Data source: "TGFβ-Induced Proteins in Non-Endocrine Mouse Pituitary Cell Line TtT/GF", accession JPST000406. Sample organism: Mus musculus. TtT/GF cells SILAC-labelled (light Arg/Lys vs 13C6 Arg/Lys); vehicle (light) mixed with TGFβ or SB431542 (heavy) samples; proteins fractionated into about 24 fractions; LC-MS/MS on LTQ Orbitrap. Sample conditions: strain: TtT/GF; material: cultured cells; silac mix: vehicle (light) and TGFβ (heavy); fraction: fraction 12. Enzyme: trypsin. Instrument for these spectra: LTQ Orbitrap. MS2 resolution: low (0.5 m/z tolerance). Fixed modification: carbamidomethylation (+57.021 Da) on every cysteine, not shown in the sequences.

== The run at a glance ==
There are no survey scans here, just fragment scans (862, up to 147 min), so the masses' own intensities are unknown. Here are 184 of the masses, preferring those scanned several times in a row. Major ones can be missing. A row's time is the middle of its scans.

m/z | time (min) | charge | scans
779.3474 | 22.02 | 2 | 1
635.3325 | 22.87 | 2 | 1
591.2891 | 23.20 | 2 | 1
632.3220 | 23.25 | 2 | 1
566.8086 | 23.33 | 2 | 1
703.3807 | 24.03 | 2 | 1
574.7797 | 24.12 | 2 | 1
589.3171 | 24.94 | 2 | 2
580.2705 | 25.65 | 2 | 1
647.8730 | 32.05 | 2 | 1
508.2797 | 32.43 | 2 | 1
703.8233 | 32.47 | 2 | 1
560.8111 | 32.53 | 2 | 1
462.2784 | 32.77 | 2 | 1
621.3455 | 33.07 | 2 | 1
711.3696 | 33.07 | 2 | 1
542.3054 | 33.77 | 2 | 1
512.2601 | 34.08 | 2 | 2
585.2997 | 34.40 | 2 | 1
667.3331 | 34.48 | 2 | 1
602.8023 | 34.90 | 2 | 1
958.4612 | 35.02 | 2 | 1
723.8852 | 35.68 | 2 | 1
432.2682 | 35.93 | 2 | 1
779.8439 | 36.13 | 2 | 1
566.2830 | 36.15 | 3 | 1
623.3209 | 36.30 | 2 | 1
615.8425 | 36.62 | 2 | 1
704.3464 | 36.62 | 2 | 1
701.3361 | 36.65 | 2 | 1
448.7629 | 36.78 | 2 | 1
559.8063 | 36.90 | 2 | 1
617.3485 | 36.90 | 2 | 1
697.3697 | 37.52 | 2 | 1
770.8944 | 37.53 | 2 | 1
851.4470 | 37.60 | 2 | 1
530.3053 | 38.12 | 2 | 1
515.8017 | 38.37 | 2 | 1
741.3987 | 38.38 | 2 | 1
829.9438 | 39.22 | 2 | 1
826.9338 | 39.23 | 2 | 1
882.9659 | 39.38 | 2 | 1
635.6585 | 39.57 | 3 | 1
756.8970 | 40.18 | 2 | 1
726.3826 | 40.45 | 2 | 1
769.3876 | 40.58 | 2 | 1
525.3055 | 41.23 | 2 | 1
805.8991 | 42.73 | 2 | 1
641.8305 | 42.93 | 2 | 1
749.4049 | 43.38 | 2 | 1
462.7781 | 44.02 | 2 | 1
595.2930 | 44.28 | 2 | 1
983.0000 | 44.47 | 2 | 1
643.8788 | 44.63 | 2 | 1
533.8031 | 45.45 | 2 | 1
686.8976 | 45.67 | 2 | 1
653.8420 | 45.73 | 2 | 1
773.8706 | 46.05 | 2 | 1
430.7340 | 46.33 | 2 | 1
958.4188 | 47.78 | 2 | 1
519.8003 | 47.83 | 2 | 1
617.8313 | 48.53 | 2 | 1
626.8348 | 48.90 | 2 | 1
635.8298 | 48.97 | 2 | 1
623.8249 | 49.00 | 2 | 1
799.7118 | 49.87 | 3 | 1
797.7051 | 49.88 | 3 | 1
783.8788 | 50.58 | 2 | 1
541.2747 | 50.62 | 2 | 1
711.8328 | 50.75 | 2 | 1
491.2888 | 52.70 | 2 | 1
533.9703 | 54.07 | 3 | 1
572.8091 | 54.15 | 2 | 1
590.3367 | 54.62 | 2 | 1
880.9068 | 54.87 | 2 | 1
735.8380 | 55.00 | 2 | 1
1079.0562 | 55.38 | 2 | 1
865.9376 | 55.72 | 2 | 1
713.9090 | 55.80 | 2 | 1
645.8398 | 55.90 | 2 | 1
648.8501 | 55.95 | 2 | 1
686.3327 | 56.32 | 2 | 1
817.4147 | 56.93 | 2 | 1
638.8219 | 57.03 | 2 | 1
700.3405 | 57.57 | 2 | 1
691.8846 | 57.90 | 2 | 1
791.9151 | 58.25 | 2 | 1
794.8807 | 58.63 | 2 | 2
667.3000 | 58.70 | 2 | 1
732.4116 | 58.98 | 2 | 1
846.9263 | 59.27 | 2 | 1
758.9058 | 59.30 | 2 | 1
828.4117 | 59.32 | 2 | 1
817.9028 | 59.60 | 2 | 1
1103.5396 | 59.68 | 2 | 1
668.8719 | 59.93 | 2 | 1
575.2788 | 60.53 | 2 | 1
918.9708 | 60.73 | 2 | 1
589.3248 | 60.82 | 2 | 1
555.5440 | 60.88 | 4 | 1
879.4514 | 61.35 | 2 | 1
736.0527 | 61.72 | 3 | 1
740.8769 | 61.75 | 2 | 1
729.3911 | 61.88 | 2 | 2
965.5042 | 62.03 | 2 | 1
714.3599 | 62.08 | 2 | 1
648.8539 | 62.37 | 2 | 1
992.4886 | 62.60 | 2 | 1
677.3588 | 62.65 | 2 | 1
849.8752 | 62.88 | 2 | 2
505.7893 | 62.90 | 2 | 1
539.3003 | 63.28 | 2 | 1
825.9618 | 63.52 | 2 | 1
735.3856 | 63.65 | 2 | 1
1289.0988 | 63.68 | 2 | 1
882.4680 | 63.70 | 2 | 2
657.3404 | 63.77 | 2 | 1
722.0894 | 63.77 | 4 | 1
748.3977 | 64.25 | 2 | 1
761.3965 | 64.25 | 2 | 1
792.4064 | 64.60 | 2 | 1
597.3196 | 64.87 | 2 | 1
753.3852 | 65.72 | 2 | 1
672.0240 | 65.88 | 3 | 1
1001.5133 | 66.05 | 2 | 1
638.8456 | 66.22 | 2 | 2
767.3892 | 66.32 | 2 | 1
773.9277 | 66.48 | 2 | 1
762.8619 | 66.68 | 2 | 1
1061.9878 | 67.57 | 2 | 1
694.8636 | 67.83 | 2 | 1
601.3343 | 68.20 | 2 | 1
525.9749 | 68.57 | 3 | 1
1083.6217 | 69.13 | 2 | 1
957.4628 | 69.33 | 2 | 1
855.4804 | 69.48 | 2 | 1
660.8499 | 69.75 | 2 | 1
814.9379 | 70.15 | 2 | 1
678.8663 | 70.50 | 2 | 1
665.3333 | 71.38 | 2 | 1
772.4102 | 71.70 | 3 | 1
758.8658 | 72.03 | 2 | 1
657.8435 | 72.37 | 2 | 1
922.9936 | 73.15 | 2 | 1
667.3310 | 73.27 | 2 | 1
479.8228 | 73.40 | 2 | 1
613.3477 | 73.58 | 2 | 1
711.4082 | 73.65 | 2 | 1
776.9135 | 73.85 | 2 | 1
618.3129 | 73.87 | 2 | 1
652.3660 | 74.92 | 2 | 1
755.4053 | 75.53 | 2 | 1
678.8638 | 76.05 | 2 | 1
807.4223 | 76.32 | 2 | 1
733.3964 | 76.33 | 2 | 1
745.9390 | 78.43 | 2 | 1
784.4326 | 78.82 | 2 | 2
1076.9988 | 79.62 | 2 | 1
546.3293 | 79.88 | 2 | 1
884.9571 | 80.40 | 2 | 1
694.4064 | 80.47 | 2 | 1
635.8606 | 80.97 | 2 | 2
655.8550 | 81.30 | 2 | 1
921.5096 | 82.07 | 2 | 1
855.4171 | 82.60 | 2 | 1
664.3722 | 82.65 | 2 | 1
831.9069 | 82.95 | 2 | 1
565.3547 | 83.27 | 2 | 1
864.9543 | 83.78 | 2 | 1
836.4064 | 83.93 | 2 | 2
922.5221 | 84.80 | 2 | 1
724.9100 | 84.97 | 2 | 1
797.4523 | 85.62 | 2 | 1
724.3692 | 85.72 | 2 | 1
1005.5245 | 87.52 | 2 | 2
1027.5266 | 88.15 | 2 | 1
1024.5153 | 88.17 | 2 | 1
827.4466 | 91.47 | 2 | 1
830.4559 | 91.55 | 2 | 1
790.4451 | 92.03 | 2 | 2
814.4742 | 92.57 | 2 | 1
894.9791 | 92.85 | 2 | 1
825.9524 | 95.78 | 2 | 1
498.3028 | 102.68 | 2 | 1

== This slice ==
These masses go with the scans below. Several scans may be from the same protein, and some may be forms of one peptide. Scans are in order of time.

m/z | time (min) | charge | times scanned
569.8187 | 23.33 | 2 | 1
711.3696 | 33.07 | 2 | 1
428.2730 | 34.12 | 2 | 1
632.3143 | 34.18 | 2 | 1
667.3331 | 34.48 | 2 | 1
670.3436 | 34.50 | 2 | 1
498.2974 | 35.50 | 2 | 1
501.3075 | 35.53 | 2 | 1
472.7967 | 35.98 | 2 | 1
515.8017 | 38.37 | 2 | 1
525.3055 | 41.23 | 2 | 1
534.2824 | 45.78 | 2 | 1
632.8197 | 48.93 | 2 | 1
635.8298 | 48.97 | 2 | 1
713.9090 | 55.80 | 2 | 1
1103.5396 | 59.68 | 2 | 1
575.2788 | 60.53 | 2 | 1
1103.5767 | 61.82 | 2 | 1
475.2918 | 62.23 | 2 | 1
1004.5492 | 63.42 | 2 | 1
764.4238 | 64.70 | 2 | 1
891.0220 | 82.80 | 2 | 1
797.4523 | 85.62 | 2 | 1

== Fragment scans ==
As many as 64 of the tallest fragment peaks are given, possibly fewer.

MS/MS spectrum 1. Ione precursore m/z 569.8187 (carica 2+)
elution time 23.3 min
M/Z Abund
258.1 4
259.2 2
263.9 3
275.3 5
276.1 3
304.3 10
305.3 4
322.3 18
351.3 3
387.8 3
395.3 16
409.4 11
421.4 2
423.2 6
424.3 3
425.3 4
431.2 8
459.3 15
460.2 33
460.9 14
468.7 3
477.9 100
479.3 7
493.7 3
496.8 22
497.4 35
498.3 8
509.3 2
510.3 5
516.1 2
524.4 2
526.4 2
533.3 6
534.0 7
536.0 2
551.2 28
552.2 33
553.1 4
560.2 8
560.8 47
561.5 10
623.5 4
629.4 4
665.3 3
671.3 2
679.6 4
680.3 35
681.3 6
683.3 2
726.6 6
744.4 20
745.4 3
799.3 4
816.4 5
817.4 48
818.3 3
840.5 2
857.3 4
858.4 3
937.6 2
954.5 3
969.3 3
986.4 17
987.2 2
Peptide: ALHHGIDLEK[+6.0201]
Conf.: high
Next best: none in contention
Matched peaks: b3-H2O (304.3), b3 (322.3), y3 (395.3), y7^2+ (409.4), a4 (431.2), b4 (459.3), y8^2+ (477.9), y4 (510.3), b5 (516.1), prec-H2O^2+ (560.8), y5 (623.5), b6 (629.4), y6 (680.3), y6 iso1 (681.3), b7 (744.4), b7 iso1 (745.4), y7-H2O (799.3), y7 (817.4), y7 iso1 (818.3), y8 (954.5), b9 (986.4)

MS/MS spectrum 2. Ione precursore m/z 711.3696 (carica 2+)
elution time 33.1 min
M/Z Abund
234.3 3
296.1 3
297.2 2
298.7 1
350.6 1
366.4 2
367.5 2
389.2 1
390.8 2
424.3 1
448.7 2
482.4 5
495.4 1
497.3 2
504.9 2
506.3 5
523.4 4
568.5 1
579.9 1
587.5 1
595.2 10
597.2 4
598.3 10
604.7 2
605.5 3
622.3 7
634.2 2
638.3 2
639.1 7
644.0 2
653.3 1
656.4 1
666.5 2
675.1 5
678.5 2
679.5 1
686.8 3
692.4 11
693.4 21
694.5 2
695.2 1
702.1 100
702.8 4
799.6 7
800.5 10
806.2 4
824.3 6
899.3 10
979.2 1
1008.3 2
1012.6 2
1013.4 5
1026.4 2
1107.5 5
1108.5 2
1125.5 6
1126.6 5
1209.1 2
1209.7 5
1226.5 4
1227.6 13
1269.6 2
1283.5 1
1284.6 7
Peptide: HGTLNVSDTTVGSK[+6.0201]
Conf.: high
Next best: none in contention
Matched peaks: b3 (296.1), y3 (297.2), b5-NH3 (506.3), y6 (598.3), b6 (622.3), b7-NH3 (692.4), prec-H2O^2+ (702.1), y8 (800.5), b8 (824.3), y9 (899.3), b10-H2O (1008.3), y10 (1013.4), b10 (1026.4), b11-H2O (1107.5), b11 (1125.5), y12-H2O (1209.7), y12 (1227.6), b13 (1269.6), y13 (1284.6)

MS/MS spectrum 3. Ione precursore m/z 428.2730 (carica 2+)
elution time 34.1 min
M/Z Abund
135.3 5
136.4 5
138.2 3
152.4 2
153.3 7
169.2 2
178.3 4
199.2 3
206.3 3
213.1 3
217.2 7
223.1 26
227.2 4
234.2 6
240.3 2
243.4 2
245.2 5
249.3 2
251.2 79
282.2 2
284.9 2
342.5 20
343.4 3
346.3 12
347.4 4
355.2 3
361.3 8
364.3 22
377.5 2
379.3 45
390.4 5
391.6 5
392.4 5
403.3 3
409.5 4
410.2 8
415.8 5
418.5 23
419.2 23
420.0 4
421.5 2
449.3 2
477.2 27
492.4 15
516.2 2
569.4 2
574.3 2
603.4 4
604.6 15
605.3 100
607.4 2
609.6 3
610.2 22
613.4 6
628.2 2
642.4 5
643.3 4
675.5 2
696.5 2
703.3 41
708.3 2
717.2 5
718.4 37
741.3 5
Peptide: HLILPEK[+6.0201]
Conf.: high
Next best: none in contention
Matched peaks: a2 (223.1), b2 (251.2), y2 (282.2), b3-H2O (346.3), y3-H2O (361.3), b3 (364.3), y3 (379.3), prec-H2O^2+ (419.2), b4 (477.2), y4 (492.4), b5 (574.3), y5 (605.3), a6 (675.5), b6 (703.3), y6 (718.4)

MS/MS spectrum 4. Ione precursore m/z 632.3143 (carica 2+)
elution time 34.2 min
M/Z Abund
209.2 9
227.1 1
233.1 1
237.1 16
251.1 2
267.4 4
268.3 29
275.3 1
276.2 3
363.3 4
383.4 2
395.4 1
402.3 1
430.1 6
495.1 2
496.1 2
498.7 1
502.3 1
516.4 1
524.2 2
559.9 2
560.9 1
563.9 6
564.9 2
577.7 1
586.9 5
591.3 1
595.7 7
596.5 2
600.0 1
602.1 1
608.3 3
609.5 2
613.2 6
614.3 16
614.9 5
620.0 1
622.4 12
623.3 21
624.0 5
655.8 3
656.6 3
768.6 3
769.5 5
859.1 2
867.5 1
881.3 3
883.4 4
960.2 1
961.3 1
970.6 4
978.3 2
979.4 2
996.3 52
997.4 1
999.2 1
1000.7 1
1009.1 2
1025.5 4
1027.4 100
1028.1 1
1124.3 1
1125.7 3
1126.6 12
Peptide: HVGSNLCLDSR[+6.0201]
Conf.: high
Next best: none in contention
Matched peaks: a2 (209.2), b2 (237.1), y2 (268.3), b3-H2O (276.2), b4-H2O (363.3), y10^2+ (563.9), b6 (608.3), prec-H2O^2+ (623.3), y6 (769.5), b8 (881.3), y7 (883.4), y8 (970.6), b9-H2O (978.3), b9 (996.3), b9 iso1 (997.4), y9 (1027.4), y10 (1126.6)

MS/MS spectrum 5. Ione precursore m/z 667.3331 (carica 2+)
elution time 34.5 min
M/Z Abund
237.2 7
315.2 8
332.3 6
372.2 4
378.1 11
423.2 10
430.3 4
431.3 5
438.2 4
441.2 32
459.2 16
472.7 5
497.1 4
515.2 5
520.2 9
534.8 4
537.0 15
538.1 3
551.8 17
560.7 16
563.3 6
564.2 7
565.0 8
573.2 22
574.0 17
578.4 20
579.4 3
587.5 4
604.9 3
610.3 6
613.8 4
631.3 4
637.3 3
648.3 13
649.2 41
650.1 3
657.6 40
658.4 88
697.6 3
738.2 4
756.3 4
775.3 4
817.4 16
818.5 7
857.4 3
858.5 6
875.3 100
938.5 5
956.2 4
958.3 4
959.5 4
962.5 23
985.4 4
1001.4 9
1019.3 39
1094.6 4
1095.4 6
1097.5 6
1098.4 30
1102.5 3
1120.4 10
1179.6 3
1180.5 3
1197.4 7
Peptide: GGVTGSPEASISGSK
Conf.: high
Next best: none in contention
Matched peaks: b4 (315.2), b5 (372.2), y4 (378.1), y9^2+ (438.2), b6-H2O (441.2), b6 (459.2), y12-H2O^2+ (551.8), y12^2+ (560.7), y6 (578.4), y6 iso1 (579.4), y13^2+ (610.3), y7-H2O (631.3), y7 (649.2), y7 iso1 (650.1), prec-H2O^2+ (658.4), b9-H2O (738.2), b9 (756.3), y9-H2O (857.4), y9 (875.3), b11 (956.2), y10 (962.5), y11-H2O (1001.4), y11 (1019.3), y12-H2O (1102.5), y12 (1120.4)

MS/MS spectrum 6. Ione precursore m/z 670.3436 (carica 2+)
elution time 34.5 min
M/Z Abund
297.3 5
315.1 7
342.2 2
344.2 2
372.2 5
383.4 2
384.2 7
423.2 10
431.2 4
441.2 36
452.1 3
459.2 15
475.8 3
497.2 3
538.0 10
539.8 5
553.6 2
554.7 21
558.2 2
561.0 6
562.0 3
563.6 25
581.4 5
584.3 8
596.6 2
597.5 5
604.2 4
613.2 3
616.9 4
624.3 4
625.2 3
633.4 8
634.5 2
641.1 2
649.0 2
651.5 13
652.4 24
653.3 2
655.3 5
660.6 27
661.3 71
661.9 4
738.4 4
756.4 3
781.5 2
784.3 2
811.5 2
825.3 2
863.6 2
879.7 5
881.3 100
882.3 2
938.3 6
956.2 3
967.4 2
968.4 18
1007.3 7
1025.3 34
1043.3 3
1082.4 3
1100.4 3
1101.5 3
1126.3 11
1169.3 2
Against scan 5, this peptide measures about 6.02 Da heavier. Shared peaks include that scan's b4, b5, b6 and b9. Moved by the same mass: that scan's y4 to 384.2, y6 to 584.3, y7 to 655.3, y9 to 881.3, y10 to 968.4.
Peptide: GGVTGSPEASISGSK[+6.0201]
Conf.: high
Next best: none in contention
Matched peaks: b4 (315.1), a5 (344.2), b5 (372.2), y4 (384.2), a6 (431.2), y9^2+ or b6-H2O (441.2), b6 (459.2), y5 (497.2), y12-H2O^2+ (554.7), y12^2+ (563.6), y6 (584.3), y7 (655.3), prec-H2O^2+ (661.3), b9-H2O (738.4), b9 (756.4), y8 (784.3), b10-H2O (825.3), y9 (881.3), y9 iso1 (882.3), b11-H2O (938.3), y10 (968.4), y11 (1025.3), b12 (1043.3), b13-H2O (1082.4), b13 (1100.4), y12 (1126.3)

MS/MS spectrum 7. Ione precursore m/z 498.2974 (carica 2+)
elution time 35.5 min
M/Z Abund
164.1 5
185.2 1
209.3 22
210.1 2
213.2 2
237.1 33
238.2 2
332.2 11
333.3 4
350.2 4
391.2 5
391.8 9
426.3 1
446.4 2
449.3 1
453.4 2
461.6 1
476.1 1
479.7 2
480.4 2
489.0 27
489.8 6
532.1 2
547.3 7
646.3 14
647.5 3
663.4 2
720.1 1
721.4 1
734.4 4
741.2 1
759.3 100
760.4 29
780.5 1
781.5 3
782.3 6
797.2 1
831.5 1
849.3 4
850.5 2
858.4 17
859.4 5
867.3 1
Peptide: HVLVTLGEK
Conf.: high
Next best: none in contention
Matched peaks: a2 (209.3), b2 (237.1), b3-H2O (332.2), b3 (350.2), y4 (446.4), prec-H2O^2+ (489.0), y5 (547.3), y6 (646.3), y6 iso1 (647.5), b6 (663.4), y7 (759.3), y7 iso1 (760.4), b8 (849.3), b8 iso1 (850.5), y8 (858.4), y8 iso1 (859.4)

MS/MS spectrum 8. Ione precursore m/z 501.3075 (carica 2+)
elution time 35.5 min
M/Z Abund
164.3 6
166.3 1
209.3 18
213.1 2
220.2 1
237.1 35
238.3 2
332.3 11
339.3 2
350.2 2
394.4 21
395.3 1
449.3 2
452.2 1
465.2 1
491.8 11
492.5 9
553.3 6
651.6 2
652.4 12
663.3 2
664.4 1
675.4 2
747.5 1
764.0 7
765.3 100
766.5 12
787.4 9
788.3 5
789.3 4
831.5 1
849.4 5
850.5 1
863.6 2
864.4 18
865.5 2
Compared with scan 7, this peptide measures about 6.02 Da heavier. The peaks in common include scan 7's b2, b3, b6 and b8. Moved by the same mass: that scan's y5 to 553.3, y6 to 652.4, y7 to 765.3, y8 to 864.4.
Peptide: HVLVTLGEK[+6.0201]
Conf.: high
Next best: none in contention
Matched peaks: a2 (209.3), b2 (237.1), b3-H2O (332.3), y3 (339.3), b3 (350.2), prec-H2O^2+ (492.5), y5 (553.3), y6 (652.4), b6 (663.3), b6 iso1 (664.4), y7 (765.3), y7 iso1 (766.5), b8 (849.4), b8 iso1 (850.5), y8 (864.4), y8 iso1 (865.5)

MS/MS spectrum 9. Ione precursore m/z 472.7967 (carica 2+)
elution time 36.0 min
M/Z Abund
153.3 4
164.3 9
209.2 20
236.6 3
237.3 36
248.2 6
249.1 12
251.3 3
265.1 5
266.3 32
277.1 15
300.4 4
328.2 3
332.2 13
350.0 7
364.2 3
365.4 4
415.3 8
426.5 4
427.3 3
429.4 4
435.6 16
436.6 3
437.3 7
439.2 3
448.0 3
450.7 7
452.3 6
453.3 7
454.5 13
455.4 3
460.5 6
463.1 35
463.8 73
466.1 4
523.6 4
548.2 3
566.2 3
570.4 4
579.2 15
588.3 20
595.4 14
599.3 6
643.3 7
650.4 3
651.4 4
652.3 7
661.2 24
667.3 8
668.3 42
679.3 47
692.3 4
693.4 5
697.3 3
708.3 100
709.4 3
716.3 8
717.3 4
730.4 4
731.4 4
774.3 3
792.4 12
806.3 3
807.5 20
Peptide: HVILSEIK[+6.0201]
Conf.: high
Next best: none in contention
Matched peaks: a2 (209.2), b2 (237.3), y2-H2O (248.2), y2-NH3 (249.1), y2 (266.3), b3-H2O (332.2), prec-H2O^2+ (463.8), y5 (595.4), b6-H2O (661.2), b6 (679.3), y6 (708.3), y6 iso1 (709.4), b7 (792.4), y7 (807.5)

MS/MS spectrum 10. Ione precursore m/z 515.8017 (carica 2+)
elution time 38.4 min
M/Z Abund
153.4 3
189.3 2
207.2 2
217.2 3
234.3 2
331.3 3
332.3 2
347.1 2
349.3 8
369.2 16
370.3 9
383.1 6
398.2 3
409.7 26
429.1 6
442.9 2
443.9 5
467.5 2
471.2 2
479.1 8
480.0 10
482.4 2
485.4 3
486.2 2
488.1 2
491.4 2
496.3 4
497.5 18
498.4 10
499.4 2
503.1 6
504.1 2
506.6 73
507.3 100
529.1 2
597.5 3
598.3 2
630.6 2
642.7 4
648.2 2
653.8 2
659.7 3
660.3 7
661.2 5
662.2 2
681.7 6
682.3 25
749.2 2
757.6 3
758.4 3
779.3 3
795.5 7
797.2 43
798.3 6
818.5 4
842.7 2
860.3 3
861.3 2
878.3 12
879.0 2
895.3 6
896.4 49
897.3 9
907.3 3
Peptide: K[+6.0201]VDWLTEK[+6.0201]
Conf.: high
Next best: none in contention
Matched peaks: b2-NH3 (217.2), b3 (349.3), y3 (383.1), y4-NH3 (479.1), y4 (496.3), prec-H2O^2+ (506.6), b5 (648.2), y5 (682.3), y6-H2O (779.3), y6 (797.2), y6 iso1 (798.3), b7-H2O (860.3), b7 (878.3), y7 (896.4), y7 iso1 (897.3)

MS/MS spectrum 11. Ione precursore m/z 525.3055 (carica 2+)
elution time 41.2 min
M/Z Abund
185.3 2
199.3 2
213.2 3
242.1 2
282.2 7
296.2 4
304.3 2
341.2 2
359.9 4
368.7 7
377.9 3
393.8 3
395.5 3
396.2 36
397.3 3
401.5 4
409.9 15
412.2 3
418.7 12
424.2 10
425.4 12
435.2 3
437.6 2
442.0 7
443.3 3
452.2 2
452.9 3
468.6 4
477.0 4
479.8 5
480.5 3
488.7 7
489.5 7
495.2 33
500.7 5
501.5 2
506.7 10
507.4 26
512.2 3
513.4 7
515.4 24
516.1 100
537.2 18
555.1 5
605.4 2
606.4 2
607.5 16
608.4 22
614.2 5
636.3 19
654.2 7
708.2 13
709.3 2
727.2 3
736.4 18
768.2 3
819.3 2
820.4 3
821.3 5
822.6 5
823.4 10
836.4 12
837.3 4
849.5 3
Peptide: EAIQLVNTR[+6.0201]
Conf.: high
Next best: none in contention
Matched peaks: y2 (282.2), b3-H2O (296.2), y3 (396.2), y3 iso1 (397.3), b4-H2O (424.2), y7^2+ or b4-NH3 (425.4), y4 (495.2), prec-H2O^2+ (516.1), b5-H2O (537.2), y5 (608.4), b6-H2O (636.3), y6 (736.4), y7 (849.5)

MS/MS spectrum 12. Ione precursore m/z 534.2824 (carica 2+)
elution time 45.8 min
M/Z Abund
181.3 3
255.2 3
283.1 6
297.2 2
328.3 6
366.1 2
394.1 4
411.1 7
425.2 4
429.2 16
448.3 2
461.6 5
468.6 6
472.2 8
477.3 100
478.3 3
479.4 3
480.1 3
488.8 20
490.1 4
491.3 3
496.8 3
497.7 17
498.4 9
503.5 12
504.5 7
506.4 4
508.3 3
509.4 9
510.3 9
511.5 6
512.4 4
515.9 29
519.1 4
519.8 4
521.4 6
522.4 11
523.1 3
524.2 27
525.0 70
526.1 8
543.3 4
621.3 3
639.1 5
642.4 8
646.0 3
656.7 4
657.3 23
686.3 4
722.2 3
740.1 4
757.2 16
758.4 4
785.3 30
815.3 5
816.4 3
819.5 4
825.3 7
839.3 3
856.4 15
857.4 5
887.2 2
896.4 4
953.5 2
Peptide: GGPAQDLTFR[+6.0201]
Conf.: high
Next best: none in contention
Matched peaks: b4 (283.1), y2 (328.3), b5-NH3 (394.1), b5 (411.1), y3 (429.2), y8^2+ (477.3), y4-H2O (524.2), prec-H2O^2+ (525.0), b7-H2O (621.3), y5 (657.3), b8-H2O (722.2), y6 (785.3), y7 (856.4), y7 iso1 (857.4), y8 (953.5)

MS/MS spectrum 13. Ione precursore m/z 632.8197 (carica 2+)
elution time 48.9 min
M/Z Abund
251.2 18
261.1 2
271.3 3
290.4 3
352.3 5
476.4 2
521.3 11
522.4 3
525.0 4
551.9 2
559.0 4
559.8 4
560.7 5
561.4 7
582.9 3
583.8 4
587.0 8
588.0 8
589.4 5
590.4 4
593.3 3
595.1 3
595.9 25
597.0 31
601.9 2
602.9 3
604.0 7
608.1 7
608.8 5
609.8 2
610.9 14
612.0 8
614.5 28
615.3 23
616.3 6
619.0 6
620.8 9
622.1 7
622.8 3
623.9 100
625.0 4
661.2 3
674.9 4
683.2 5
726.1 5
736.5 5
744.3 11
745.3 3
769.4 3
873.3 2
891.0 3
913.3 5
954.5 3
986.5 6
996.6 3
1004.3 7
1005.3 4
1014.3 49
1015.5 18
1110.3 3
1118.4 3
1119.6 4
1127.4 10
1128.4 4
Peptide: HLTYNDFINK
Conf.: high
Next best: none in contention
Matched peaks: b2 (251.2), y2 (261.1), b3 (352.3), y4 (521.3), y4 iso1 (522.4), prec-H2O^2+ (623.9), b6 (744.3), b6 iso1 (745.3), b7-H2O (873.3), y7 (913.3), b8-H2O (986.5), b8 (1004.3), b8 iso1 (1005.3), y8 (1014.3), b9 (1118.4), y9 (1127.4), y9 iso1 (1128.4)

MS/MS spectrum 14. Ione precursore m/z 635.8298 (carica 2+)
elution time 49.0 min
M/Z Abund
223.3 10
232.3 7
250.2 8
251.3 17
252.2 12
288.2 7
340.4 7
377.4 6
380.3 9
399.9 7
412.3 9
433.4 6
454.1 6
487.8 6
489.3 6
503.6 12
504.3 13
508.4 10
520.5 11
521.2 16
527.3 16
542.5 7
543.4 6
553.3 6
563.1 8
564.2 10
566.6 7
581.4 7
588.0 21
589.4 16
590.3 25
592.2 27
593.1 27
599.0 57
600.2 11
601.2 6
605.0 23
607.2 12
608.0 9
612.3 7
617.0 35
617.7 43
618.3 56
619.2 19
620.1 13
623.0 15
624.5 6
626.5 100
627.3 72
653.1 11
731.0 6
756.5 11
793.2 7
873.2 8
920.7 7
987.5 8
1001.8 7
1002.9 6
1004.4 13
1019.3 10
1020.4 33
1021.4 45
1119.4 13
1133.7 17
Relative to scan 13, this peptide measures about 6.02 Da heavier. The peaks in common include that scan's b2 and b8. Shifted by that mass: scan 13's y4 to 527.3, y8 to 1020.4, y9 to 1133.7.
Peptide: HLTYNDFINK[+6.0201]
Conf.: high
Next best: none in contention
Matched peaks: a2 (223.3), y2-NH3 (250.2), b2 (251.3), y3 (380.3), y4 (527.3), b5-NH3 (612.3), y5-H2O (624.5), prec-H2O^2+ (626.5), y6 (756.5), b8-NH3 (987.5), b8 (1004.4), y8 (1020.4), y9 (1133.7)

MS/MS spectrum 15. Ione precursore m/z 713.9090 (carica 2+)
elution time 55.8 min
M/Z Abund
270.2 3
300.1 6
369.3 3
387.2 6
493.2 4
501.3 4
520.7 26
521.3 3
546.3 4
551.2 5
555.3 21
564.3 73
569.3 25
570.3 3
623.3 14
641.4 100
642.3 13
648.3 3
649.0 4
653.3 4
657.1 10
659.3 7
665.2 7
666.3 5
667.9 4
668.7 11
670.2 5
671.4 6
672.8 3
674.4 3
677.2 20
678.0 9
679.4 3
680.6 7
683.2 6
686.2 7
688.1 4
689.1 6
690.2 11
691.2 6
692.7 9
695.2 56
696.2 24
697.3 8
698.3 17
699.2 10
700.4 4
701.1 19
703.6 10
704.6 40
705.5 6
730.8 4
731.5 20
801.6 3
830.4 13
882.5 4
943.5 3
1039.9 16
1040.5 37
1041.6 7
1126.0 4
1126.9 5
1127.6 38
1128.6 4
Peptide: IWSPLVTEEGK[+6.0201]R[+6.0201]
Conf.: high
Next best: none in contention
Matched peaks: b2 (300.1), b3 (387.2), y4 (501.3), y9^2+ (520.7), y10-H2O^2+ (555.3), y10^2+ (564.3), a5 (569.3), prec-H2O^2+ (704.6), y6 (731.5), y7 (830.4), y8 (943.5), y9 (1040.5), y9 iso1 (1041.6), y10 (1127.6), y10 iso1 (1128.6)

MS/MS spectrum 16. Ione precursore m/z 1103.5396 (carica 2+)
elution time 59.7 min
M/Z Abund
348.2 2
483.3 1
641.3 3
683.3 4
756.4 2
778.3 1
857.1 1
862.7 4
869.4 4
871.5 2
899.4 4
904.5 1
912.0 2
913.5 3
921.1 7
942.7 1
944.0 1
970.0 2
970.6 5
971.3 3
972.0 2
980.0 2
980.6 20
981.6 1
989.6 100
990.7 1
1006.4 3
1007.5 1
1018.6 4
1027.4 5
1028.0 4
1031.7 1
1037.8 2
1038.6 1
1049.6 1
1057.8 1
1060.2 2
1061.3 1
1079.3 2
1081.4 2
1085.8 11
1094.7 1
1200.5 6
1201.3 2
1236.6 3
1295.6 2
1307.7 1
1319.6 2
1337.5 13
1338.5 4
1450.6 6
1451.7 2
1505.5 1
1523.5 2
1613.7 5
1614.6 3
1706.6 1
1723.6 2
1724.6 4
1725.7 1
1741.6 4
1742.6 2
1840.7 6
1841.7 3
Peptide: MPHVQYIHTEASESLCGLK[+6.0201]
Conf.: high
Next best: none in contention
Matched peaks: b3-H2O (348.2), y6 (683.3), b6 (756.4), b7 (869.4), y8 (899.4), y16^2+ (921.1), y17-H2O^2+ (980.6), y17^2+ (989.6), b8 (1006.4), b8 iso1 (1007.5), b18^2+ (1027.4), y18^2+ (1037.8), y11 (1200.5), y11 iso1 (1201.3), b10 (1236.6), y12-H2O (1319.6), y12 (1337.5), y12 iso1 (1338.5), y13 (1450.6), y13 iso1 (1451.7), y14 (1613.7), y14 iso1 (1614.6), y15-NH3 (1724.6), y15-NH3 iso1 (1725.7), y15 (1741.6), y15 iso1 (1742.6), y16 (1840.7), y16 iso1 (1841.7)

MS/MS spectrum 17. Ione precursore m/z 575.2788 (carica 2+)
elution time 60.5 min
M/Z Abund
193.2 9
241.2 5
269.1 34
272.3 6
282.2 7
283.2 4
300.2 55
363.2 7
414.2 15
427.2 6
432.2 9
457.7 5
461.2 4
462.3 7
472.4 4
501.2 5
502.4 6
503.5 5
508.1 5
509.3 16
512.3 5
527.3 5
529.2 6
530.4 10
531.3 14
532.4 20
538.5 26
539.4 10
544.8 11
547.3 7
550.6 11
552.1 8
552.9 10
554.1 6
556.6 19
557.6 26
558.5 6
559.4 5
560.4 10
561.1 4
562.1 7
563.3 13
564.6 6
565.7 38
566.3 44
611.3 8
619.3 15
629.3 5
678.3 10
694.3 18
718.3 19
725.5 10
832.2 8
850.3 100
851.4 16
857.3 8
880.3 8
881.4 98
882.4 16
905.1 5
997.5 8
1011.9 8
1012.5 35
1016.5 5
Peptide: HMYVFGDFK[+6.0201]
Conf.: high
Next best: none in contention
Matched peaks: a2 (241.2), b2 (269.1), y2-H2O (282.2), y2 (300.2), b3-H2O (414.2), b3 (432.2), y4 (472.4), b4 (531.3), prec-H2O^2+ (566.3), y5 (619.3), b5 (678.3), y6 (718.3), b7-H2O (832.2), b7 (850.3), b7 iso1 (851.4), y7 (881.4), y7 iso1 (882.4), b8 (997.5), y8 (1012.5)

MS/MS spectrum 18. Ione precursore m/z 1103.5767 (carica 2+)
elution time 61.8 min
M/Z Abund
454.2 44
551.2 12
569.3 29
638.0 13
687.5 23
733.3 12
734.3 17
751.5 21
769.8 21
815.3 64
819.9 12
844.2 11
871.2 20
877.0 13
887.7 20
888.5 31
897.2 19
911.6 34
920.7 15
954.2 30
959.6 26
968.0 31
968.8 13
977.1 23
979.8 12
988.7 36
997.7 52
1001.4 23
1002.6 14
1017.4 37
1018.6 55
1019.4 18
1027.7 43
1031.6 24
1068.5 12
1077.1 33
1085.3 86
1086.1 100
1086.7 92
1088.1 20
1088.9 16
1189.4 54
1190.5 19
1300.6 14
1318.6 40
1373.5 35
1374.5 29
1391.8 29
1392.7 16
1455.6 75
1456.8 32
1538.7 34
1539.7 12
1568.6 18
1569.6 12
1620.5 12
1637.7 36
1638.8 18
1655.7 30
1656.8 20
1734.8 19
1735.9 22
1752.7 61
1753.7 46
Peptide: LVSNHSLHETSSVFVDSLTK[+6.0201]
Conf.: high
Next best: none in contention
Matched peaks: y4 (454.2), b5 (551.2), y5 (569.3), b7-H2O (733.3), b7-NH3 (734.3), b7 (751.5), b14^2+ (769.8), y7 (815.3), b8-NH3 (871.2), b16^2+ (877.0), y16^2+ (897.2), y17^2+ (954.2), b18^2+ (977.1), y18^2+ (997.7), y9 (1001.4), y9 iso1 (1002.6), b9 (1017.4), y11 (1189.4), y11 iso1 (1190.5), y12-H2O (1300.6), y12 (1318.6), y13 (1455.6), y13 iso1 (1456.8), b14 (1538.7), b14 iso1 (1539.7), y14 (1568.6), y14 iso1 (1569.6), b15 (1637.7), y15 (1655.7), y15 iso1 (1656.8), b16-H2O (1734.8), b16-H2O iso1 (1735.9), b16 (1752.7), b16 iso1 (1753.7)

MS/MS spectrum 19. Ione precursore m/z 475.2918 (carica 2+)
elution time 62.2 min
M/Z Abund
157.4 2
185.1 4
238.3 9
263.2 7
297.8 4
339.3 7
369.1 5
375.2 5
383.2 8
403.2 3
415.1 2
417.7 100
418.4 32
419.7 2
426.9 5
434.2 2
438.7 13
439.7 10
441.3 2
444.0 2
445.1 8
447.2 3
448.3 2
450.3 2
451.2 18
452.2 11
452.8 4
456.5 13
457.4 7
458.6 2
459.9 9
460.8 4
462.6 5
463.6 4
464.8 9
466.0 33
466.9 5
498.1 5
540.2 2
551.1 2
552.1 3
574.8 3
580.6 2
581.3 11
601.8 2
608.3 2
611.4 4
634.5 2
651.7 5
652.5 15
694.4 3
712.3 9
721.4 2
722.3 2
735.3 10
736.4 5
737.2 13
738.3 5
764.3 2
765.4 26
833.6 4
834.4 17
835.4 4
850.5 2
Peptide: AILAELTGR[+6.0201]
Conf.: high
Next best: none in contention
Matched peaks: b2 (185.1), y2 (238.3), y3 (339.3), b4 (369.1), y7^2+ (383.2), y4-H2O (434.2), prec-H2O^2+ (466.0), b5 (498.1), y5 (581.3), b6 (611.4), y6 (652.5), b7-H2O (694.4), b7 (712.3), y7 (765.4)

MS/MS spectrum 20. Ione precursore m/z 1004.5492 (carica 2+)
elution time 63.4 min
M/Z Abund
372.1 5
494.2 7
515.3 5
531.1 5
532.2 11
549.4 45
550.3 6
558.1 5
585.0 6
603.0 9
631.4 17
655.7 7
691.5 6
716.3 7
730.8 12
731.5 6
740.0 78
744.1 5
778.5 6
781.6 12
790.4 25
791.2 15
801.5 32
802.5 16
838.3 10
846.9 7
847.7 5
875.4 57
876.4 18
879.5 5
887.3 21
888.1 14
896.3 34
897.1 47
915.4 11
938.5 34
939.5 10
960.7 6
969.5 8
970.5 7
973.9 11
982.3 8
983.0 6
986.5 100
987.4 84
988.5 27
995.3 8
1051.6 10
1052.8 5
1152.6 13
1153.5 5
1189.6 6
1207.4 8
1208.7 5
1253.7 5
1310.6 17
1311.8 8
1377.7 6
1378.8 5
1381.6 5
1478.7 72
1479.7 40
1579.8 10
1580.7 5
Peptide: TDVLTPAGTTIHGLHALER[+6.0201]
Conf.: high
Next best: none in contention
Matched peaks: y4 (494.2), y5 (631.4), y12^2+ (655.7), y13^2+ (691.5), y14-H2O^2+ (730.8), y14^2+ (740.0), y15-H2O^2+ (781.6), y15^2+ (790.4), y7 (801.5), y7 iso1 (802.5), b9-H2O or y16-H2O^2+ (838.3), y16^2+ (846.9), y17^2+ (896.3), y8 (938.5), prec-H2O^2+ (995.3), y9 (1051.6), y9 iso1 (1052.8), y10 (1152.6), y10 iso1 (1153.5), b12-H2O (1189.6), b12 (1207.4), y11 (1253.7), y12 (1310.6), y12 iso1 (1311.8), b14 (1377.7), b14 iso1 (1378.8), y13 (1381.6), y14 (1478.7), y14 iso1 (1479.7), y15 (1579.8), y15 iso1 (1580.7)

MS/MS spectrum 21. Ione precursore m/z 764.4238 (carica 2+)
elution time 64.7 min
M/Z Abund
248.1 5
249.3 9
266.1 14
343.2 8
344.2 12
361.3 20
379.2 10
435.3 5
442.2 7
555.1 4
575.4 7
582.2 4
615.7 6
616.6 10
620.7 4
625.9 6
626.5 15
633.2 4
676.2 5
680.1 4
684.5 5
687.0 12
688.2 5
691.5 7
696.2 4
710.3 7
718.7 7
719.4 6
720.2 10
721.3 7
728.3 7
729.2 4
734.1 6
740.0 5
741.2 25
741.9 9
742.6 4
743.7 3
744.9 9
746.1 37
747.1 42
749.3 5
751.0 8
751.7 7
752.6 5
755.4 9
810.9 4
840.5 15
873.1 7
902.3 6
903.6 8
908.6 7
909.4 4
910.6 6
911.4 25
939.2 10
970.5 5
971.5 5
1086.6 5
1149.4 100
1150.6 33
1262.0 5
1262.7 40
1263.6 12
Peptide: HQLPLVVDAICTR[+6.0201]
Conf.: high
Next best: none in contention
Matched peaks: b2-H2O (248.1), b2 (266.1), b3-H2O (361.3), b3 (379.2), y3 (442.2), y4 (555.1), y10^2+ (575.4), y5 (626.5), y12-H2O^2+ (687.0), b6 (688.2), y6 (741.2), prec-H2O^2+ (755.4), y7 (840.5), b8 (902.3), y8 (939.2), b10 (1086.6), y10 (1149.4), y10 iso1 (1150.6), y11 (1262.7), y11 iso1 (1263.6)

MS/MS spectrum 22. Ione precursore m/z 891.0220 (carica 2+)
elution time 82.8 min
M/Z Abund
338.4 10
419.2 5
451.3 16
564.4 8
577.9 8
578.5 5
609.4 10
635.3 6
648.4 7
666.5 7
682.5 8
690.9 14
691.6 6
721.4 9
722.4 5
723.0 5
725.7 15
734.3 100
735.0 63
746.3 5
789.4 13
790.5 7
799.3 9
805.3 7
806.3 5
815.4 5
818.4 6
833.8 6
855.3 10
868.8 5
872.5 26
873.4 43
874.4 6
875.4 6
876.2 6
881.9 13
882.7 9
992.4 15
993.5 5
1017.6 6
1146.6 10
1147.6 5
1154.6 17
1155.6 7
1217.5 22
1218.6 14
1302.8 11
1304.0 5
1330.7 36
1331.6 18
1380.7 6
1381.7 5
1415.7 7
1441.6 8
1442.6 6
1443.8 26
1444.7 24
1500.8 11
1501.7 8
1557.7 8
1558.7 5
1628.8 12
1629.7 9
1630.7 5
Peptide: ALESPER[+6.0201]PFLAILGGAK[+6.0201]
Conf.: high
Next best: none in contention
Matched peaks: y4 (338.4), y5 (451.3), y6 (564.4), y11^2+ (577.9), b11^2+ or b6-H2O (609.4), y7 (635.3), y13^2+ (690.9), y14^2+ (734.3), b7 (789.4), b7 iso1 (790.5), y15^2+ (799.3), y16^2+ (855.3), prec-H2O^2+ (881.9), y10 (992.4), y10 iso1 (993.5), b10 (1146.6), b10 iso1 (1147.6), y11 (1154.6), y11 iso1 (1155.6), b11 (1217.5), b11 iso1 (1218.6), a12 (1302.8), b12 (1330.7), b12 iso1 (1331.6), y13 (1380.7), y13 iso1 (1381.7), a13 (1415.7), b13 (1443.8), b13 iso1 (1444.7), b14 (1500.8), b14 iso1 (1501.7), b15 (1557.7), b15 iso1 (1558.7), b16 (1628.8), b16 iso1 (1629.7)

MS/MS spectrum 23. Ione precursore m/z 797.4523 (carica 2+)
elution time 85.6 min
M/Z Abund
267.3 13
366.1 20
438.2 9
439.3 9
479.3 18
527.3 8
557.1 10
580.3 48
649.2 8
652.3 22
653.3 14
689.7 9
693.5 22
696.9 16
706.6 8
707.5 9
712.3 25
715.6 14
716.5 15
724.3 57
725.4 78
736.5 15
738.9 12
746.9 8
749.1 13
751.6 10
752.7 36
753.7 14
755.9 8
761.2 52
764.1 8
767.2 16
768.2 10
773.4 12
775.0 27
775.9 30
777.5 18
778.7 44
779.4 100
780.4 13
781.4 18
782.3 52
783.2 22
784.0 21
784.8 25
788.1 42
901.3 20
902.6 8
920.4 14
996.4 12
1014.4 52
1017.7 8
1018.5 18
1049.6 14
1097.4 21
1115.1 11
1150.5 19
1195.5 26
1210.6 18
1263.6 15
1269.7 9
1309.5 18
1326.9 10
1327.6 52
Peptide: VACITEQVLTLVNK[+6.0201]
Conf.: high
Next best: none in contention
Matched peaks: y3 (366.1), y4 (479.3), y5 (580.3), y6 (693.5), y12^2+ (712.3), prec-H2O^2+ (788.1), b8 (901.3), y8-H2O (902.6), y8 (920.4), b9-H2O (996.4), b9 (1014.4), y9 (1049.6), b10-H2O (1097.4), y10 (1150.5), b11-H2O (1210.6), y11 (1263.6), b12 (1327.6)

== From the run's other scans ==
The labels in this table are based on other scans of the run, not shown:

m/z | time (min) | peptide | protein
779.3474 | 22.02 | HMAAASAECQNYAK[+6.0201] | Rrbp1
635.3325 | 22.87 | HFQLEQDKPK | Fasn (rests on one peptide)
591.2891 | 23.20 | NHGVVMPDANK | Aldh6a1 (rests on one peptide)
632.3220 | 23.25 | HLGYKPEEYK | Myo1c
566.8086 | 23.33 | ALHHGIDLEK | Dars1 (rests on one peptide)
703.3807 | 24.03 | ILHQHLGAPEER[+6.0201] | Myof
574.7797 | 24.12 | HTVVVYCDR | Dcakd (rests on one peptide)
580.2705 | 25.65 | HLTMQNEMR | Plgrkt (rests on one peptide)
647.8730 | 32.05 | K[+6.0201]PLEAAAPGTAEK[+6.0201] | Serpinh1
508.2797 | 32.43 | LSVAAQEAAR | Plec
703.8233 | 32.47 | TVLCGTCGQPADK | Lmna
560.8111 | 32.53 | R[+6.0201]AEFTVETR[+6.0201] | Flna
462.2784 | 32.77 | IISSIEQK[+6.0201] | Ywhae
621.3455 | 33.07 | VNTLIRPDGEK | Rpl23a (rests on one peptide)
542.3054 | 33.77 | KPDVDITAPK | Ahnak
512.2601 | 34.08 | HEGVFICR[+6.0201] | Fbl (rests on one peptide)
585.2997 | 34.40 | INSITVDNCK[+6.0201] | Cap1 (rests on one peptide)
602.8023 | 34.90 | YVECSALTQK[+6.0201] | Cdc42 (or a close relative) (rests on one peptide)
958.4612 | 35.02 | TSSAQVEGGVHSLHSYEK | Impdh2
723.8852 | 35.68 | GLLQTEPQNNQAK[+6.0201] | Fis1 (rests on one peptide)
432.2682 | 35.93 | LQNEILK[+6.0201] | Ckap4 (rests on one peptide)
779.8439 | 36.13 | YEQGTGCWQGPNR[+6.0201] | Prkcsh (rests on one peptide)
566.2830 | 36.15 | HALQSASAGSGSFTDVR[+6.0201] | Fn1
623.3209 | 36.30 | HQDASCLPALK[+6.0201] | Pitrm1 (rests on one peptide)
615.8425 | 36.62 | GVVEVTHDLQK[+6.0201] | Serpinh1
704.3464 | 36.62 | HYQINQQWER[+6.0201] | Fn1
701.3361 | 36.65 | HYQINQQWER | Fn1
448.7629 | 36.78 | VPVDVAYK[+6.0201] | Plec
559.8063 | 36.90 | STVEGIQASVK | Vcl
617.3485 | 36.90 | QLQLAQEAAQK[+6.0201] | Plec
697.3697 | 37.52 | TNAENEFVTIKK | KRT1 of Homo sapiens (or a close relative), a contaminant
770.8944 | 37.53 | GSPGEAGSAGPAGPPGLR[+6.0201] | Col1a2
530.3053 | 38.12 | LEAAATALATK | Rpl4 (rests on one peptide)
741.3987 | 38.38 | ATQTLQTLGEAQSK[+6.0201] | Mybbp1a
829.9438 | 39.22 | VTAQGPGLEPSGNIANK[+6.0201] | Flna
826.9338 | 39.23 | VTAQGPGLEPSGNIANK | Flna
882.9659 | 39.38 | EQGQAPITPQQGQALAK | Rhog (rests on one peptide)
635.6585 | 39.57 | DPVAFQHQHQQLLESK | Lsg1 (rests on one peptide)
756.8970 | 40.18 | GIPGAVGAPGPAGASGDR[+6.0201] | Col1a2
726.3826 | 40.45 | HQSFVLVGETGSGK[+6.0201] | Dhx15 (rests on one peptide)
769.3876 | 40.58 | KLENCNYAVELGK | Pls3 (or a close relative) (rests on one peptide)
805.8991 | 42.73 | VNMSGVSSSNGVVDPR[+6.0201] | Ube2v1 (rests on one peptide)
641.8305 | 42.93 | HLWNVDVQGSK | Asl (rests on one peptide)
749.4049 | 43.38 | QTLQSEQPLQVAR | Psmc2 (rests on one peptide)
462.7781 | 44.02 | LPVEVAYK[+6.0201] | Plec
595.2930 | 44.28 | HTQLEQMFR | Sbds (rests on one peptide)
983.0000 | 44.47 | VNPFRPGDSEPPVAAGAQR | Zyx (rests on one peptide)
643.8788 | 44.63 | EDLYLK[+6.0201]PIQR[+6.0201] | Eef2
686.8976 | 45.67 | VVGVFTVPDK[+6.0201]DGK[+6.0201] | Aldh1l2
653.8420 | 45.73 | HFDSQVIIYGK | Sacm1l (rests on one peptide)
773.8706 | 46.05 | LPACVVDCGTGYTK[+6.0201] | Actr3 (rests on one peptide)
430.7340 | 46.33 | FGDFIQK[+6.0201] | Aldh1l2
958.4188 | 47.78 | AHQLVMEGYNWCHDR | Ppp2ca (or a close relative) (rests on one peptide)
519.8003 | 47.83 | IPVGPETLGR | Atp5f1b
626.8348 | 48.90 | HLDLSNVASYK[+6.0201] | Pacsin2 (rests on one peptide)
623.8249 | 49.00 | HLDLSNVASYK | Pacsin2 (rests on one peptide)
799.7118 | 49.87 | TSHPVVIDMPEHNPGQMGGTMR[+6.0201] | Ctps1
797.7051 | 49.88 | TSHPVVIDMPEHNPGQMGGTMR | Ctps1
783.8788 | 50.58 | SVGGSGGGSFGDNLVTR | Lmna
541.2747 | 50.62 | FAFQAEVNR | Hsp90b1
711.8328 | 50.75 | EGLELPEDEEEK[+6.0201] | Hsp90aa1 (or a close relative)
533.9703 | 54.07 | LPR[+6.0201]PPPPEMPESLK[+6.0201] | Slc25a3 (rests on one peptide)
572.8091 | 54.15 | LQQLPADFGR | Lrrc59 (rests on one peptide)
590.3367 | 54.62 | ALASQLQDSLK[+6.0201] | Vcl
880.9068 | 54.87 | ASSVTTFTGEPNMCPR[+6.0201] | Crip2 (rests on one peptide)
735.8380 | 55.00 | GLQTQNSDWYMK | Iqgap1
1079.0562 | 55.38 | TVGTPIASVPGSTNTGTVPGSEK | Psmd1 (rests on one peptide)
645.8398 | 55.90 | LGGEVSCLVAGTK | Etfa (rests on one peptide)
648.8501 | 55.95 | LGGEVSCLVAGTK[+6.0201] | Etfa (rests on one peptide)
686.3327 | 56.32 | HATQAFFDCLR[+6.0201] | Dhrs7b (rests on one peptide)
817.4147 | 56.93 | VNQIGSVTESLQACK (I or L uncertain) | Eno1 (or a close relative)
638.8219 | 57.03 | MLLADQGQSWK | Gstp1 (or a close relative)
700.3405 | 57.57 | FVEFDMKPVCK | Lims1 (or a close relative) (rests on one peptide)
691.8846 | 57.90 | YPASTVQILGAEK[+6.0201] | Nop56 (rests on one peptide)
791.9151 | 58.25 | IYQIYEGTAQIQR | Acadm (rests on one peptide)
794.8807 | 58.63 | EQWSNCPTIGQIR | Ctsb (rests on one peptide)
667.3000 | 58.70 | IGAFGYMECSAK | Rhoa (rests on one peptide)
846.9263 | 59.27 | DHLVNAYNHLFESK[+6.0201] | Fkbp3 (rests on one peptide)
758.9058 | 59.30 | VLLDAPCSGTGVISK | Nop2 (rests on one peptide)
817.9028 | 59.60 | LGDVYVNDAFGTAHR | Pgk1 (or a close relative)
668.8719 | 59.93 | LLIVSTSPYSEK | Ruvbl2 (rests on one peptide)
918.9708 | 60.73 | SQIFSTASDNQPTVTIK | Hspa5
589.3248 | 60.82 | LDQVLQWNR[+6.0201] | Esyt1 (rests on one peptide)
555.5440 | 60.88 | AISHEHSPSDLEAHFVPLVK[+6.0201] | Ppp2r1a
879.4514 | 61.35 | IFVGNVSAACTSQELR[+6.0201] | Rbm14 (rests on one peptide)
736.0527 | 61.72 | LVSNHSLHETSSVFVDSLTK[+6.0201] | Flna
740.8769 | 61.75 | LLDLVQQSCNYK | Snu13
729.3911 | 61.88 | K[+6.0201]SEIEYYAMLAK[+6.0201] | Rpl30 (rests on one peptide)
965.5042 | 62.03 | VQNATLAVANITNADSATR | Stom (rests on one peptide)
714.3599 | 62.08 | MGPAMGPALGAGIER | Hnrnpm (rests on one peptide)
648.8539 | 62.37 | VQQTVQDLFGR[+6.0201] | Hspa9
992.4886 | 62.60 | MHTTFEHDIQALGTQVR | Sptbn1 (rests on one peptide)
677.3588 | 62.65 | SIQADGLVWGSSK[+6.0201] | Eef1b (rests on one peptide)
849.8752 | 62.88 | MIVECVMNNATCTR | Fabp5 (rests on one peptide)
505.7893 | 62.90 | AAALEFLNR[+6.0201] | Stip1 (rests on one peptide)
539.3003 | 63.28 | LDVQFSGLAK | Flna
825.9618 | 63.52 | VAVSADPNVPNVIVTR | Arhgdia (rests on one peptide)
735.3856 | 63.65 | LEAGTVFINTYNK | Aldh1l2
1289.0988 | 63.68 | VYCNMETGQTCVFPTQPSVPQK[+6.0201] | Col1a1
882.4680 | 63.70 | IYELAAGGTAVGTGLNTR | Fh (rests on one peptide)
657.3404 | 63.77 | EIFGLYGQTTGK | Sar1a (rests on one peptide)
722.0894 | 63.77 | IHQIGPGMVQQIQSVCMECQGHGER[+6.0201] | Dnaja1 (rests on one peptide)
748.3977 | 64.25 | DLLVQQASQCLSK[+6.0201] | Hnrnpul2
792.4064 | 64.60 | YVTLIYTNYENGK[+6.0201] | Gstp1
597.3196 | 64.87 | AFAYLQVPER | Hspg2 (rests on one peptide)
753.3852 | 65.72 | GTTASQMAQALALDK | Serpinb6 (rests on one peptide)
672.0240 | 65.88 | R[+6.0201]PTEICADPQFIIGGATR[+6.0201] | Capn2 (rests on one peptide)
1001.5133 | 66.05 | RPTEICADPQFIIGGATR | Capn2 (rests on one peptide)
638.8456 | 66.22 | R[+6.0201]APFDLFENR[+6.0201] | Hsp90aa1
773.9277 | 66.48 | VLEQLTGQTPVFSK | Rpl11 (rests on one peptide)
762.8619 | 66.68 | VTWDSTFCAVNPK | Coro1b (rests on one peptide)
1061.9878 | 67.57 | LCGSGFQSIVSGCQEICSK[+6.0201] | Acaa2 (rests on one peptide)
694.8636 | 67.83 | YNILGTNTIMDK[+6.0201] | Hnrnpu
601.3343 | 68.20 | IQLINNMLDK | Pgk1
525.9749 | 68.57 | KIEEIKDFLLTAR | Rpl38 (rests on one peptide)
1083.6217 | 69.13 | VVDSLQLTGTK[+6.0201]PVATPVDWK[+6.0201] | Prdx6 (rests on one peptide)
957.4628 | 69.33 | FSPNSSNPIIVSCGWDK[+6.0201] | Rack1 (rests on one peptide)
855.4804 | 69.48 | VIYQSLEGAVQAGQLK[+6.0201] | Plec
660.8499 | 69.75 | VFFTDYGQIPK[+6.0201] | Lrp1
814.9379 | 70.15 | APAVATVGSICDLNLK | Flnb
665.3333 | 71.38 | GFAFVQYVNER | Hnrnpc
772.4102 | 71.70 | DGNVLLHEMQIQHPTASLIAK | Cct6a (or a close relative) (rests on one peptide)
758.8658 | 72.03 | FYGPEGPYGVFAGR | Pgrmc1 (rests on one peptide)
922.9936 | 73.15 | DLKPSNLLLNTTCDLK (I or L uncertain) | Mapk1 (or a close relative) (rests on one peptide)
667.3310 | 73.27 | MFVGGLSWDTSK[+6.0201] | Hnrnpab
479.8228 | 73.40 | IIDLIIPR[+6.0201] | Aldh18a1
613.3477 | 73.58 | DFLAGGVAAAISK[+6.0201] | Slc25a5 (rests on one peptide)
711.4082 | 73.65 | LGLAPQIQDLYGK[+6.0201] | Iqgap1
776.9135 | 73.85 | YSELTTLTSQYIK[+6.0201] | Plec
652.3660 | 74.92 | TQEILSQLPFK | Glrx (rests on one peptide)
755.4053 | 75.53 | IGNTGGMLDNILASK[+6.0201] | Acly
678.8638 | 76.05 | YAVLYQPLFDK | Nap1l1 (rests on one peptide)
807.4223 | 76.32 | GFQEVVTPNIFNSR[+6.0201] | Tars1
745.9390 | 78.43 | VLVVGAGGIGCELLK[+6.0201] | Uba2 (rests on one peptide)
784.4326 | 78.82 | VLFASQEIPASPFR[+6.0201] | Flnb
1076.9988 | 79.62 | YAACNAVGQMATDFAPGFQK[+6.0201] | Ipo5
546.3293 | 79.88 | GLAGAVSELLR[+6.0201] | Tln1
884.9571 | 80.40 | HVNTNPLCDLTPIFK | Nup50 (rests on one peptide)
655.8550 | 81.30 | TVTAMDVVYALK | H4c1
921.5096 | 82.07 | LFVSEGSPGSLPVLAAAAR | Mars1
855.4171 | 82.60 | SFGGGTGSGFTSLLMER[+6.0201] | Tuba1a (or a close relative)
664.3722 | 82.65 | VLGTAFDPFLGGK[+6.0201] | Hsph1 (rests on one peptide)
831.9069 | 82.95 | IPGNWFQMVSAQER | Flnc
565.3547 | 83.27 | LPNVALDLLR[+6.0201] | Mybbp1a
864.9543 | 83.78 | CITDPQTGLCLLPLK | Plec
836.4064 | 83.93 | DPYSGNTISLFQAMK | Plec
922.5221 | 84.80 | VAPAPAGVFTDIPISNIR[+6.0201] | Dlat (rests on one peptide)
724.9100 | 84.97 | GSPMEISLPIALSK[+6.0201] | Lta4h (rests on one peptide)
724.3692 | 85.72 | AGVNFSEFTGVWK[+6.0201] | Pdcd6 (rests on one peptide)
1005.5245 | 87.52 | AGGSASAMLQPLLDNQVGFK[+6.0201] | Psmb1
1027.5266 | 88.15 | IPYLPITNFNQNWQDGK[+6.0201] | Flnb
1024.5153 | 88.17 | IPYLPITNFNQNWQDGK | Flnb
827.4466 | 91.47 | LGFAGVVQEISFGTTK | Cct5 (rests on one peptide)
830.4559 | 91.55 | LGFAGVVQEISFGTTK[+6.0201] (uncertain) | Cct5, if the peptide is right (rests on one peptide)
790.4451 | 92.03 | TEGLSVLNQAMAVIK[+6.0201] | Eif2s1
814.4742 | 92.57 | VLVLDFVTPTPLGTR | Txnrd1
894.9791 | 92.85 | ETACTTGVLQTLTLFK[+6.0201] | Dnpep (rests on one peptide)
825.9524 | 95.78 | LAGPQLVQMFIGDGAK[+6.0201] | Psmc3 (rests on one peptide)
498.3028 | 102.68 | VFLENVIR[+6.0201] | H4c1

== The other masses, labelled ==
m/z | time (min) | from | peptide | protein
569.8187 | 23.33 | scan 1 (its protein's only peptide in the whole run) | ALHHGIDLEK[+6.0201] | Dars1 (rests on one peptide)
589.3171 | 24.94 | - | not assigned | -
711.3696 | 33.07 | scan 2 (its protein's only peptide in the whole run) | HGTLNVSDTTVGSK[+6.0201] | Nol10 (rests on one peptide)
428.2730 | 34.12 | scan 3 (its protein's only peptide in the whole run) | HLILPEK[+6.0201] | Snrnp200 (rests on one peptide)
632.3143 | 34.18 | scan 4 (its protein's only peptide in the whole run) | HVGSNLCLDSR[+6.0201] | Galnt2 (rests on one peptide)
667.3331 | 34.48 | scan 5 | GGVTGSPEASISGSK | Ahnak
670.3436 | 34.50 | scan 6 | GGVTGSPEASISGSK[+6.0201] | Ahnak
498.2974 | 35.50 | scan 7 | HVLVTLGEK | Myl6
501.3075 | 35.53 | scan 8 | HVLVTLGEK[+6.0201] | Myl6
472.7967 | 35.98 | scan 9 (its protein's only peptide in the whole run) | HVILSEIK[+6.0201] | Tcf25 (rests on one peptide)
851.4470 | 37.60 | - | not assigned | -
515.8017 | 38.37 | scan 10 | K[+6.0201]VDWLTEK[+6.0201] | Eif4a1 (or a close relative)
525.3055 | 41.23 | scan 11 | EAIQLVNTR[+6.0201] | Aldh18a1
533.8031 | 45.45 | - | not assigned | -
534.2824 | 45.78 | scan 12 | GGPAQDLTFR[+6.0201] | Cspg4
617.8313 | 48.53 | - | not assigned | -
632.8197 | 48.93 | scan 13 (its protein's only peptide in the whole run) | HLTYNDFINK | Top2b (rests on one peptide)
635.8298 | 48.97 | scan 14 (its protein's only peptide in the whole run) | HLTYNDFINK[+6.0201] | Top2b (rests on one peptide)
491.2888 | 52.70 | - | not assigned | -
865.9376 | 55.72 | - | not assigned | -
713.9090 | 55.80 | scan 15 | IWSPLVTEEGK[+6.0201]R[+6.0201] | Pdlim1
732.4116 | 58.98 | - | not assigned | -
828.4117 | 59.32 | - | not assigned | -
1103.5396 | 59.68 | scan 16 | MPHVQYIHTEASESLCGLK[+6.0201] | Timp3
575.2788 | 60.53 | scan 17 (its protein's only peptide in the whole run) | HMYVFGDFK[+6.0201] | Erp44 (rests on one peptide)
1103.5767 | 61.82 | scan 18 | LVSNHSLHETSSVFVDSLTK[+6.0201] | Flna
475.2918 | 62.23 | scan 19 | AILAELTGR[+6.0201] | Pdha1
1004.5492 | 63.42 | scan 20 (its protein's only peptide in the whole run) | TDVLTPAGTTIHGLHALER[+6.0201] | Pycr3 (rests on one peptide)
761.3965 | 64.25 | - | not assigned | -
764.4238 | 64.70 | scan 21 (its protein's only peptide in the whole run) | HQLPLVVDAICTR[+6.0201] | Ankfy1 (rests on one peptide)
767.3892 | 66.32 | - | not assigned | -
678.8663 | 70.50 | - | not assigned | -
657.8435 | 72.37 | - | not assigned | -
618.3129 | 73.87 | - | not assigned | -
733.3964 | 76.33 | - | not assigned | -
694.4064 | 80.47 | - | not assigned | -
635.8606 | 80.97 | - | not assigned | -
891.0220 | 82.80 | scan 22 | ALESPER[+6.0201]PFLAILGGAK[+6.0201] | Pgk1
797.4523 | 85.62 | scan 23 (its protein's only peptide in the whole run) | VACITEQVLTLVNK[+6.0201] | Rpn1 (rests on one peptide)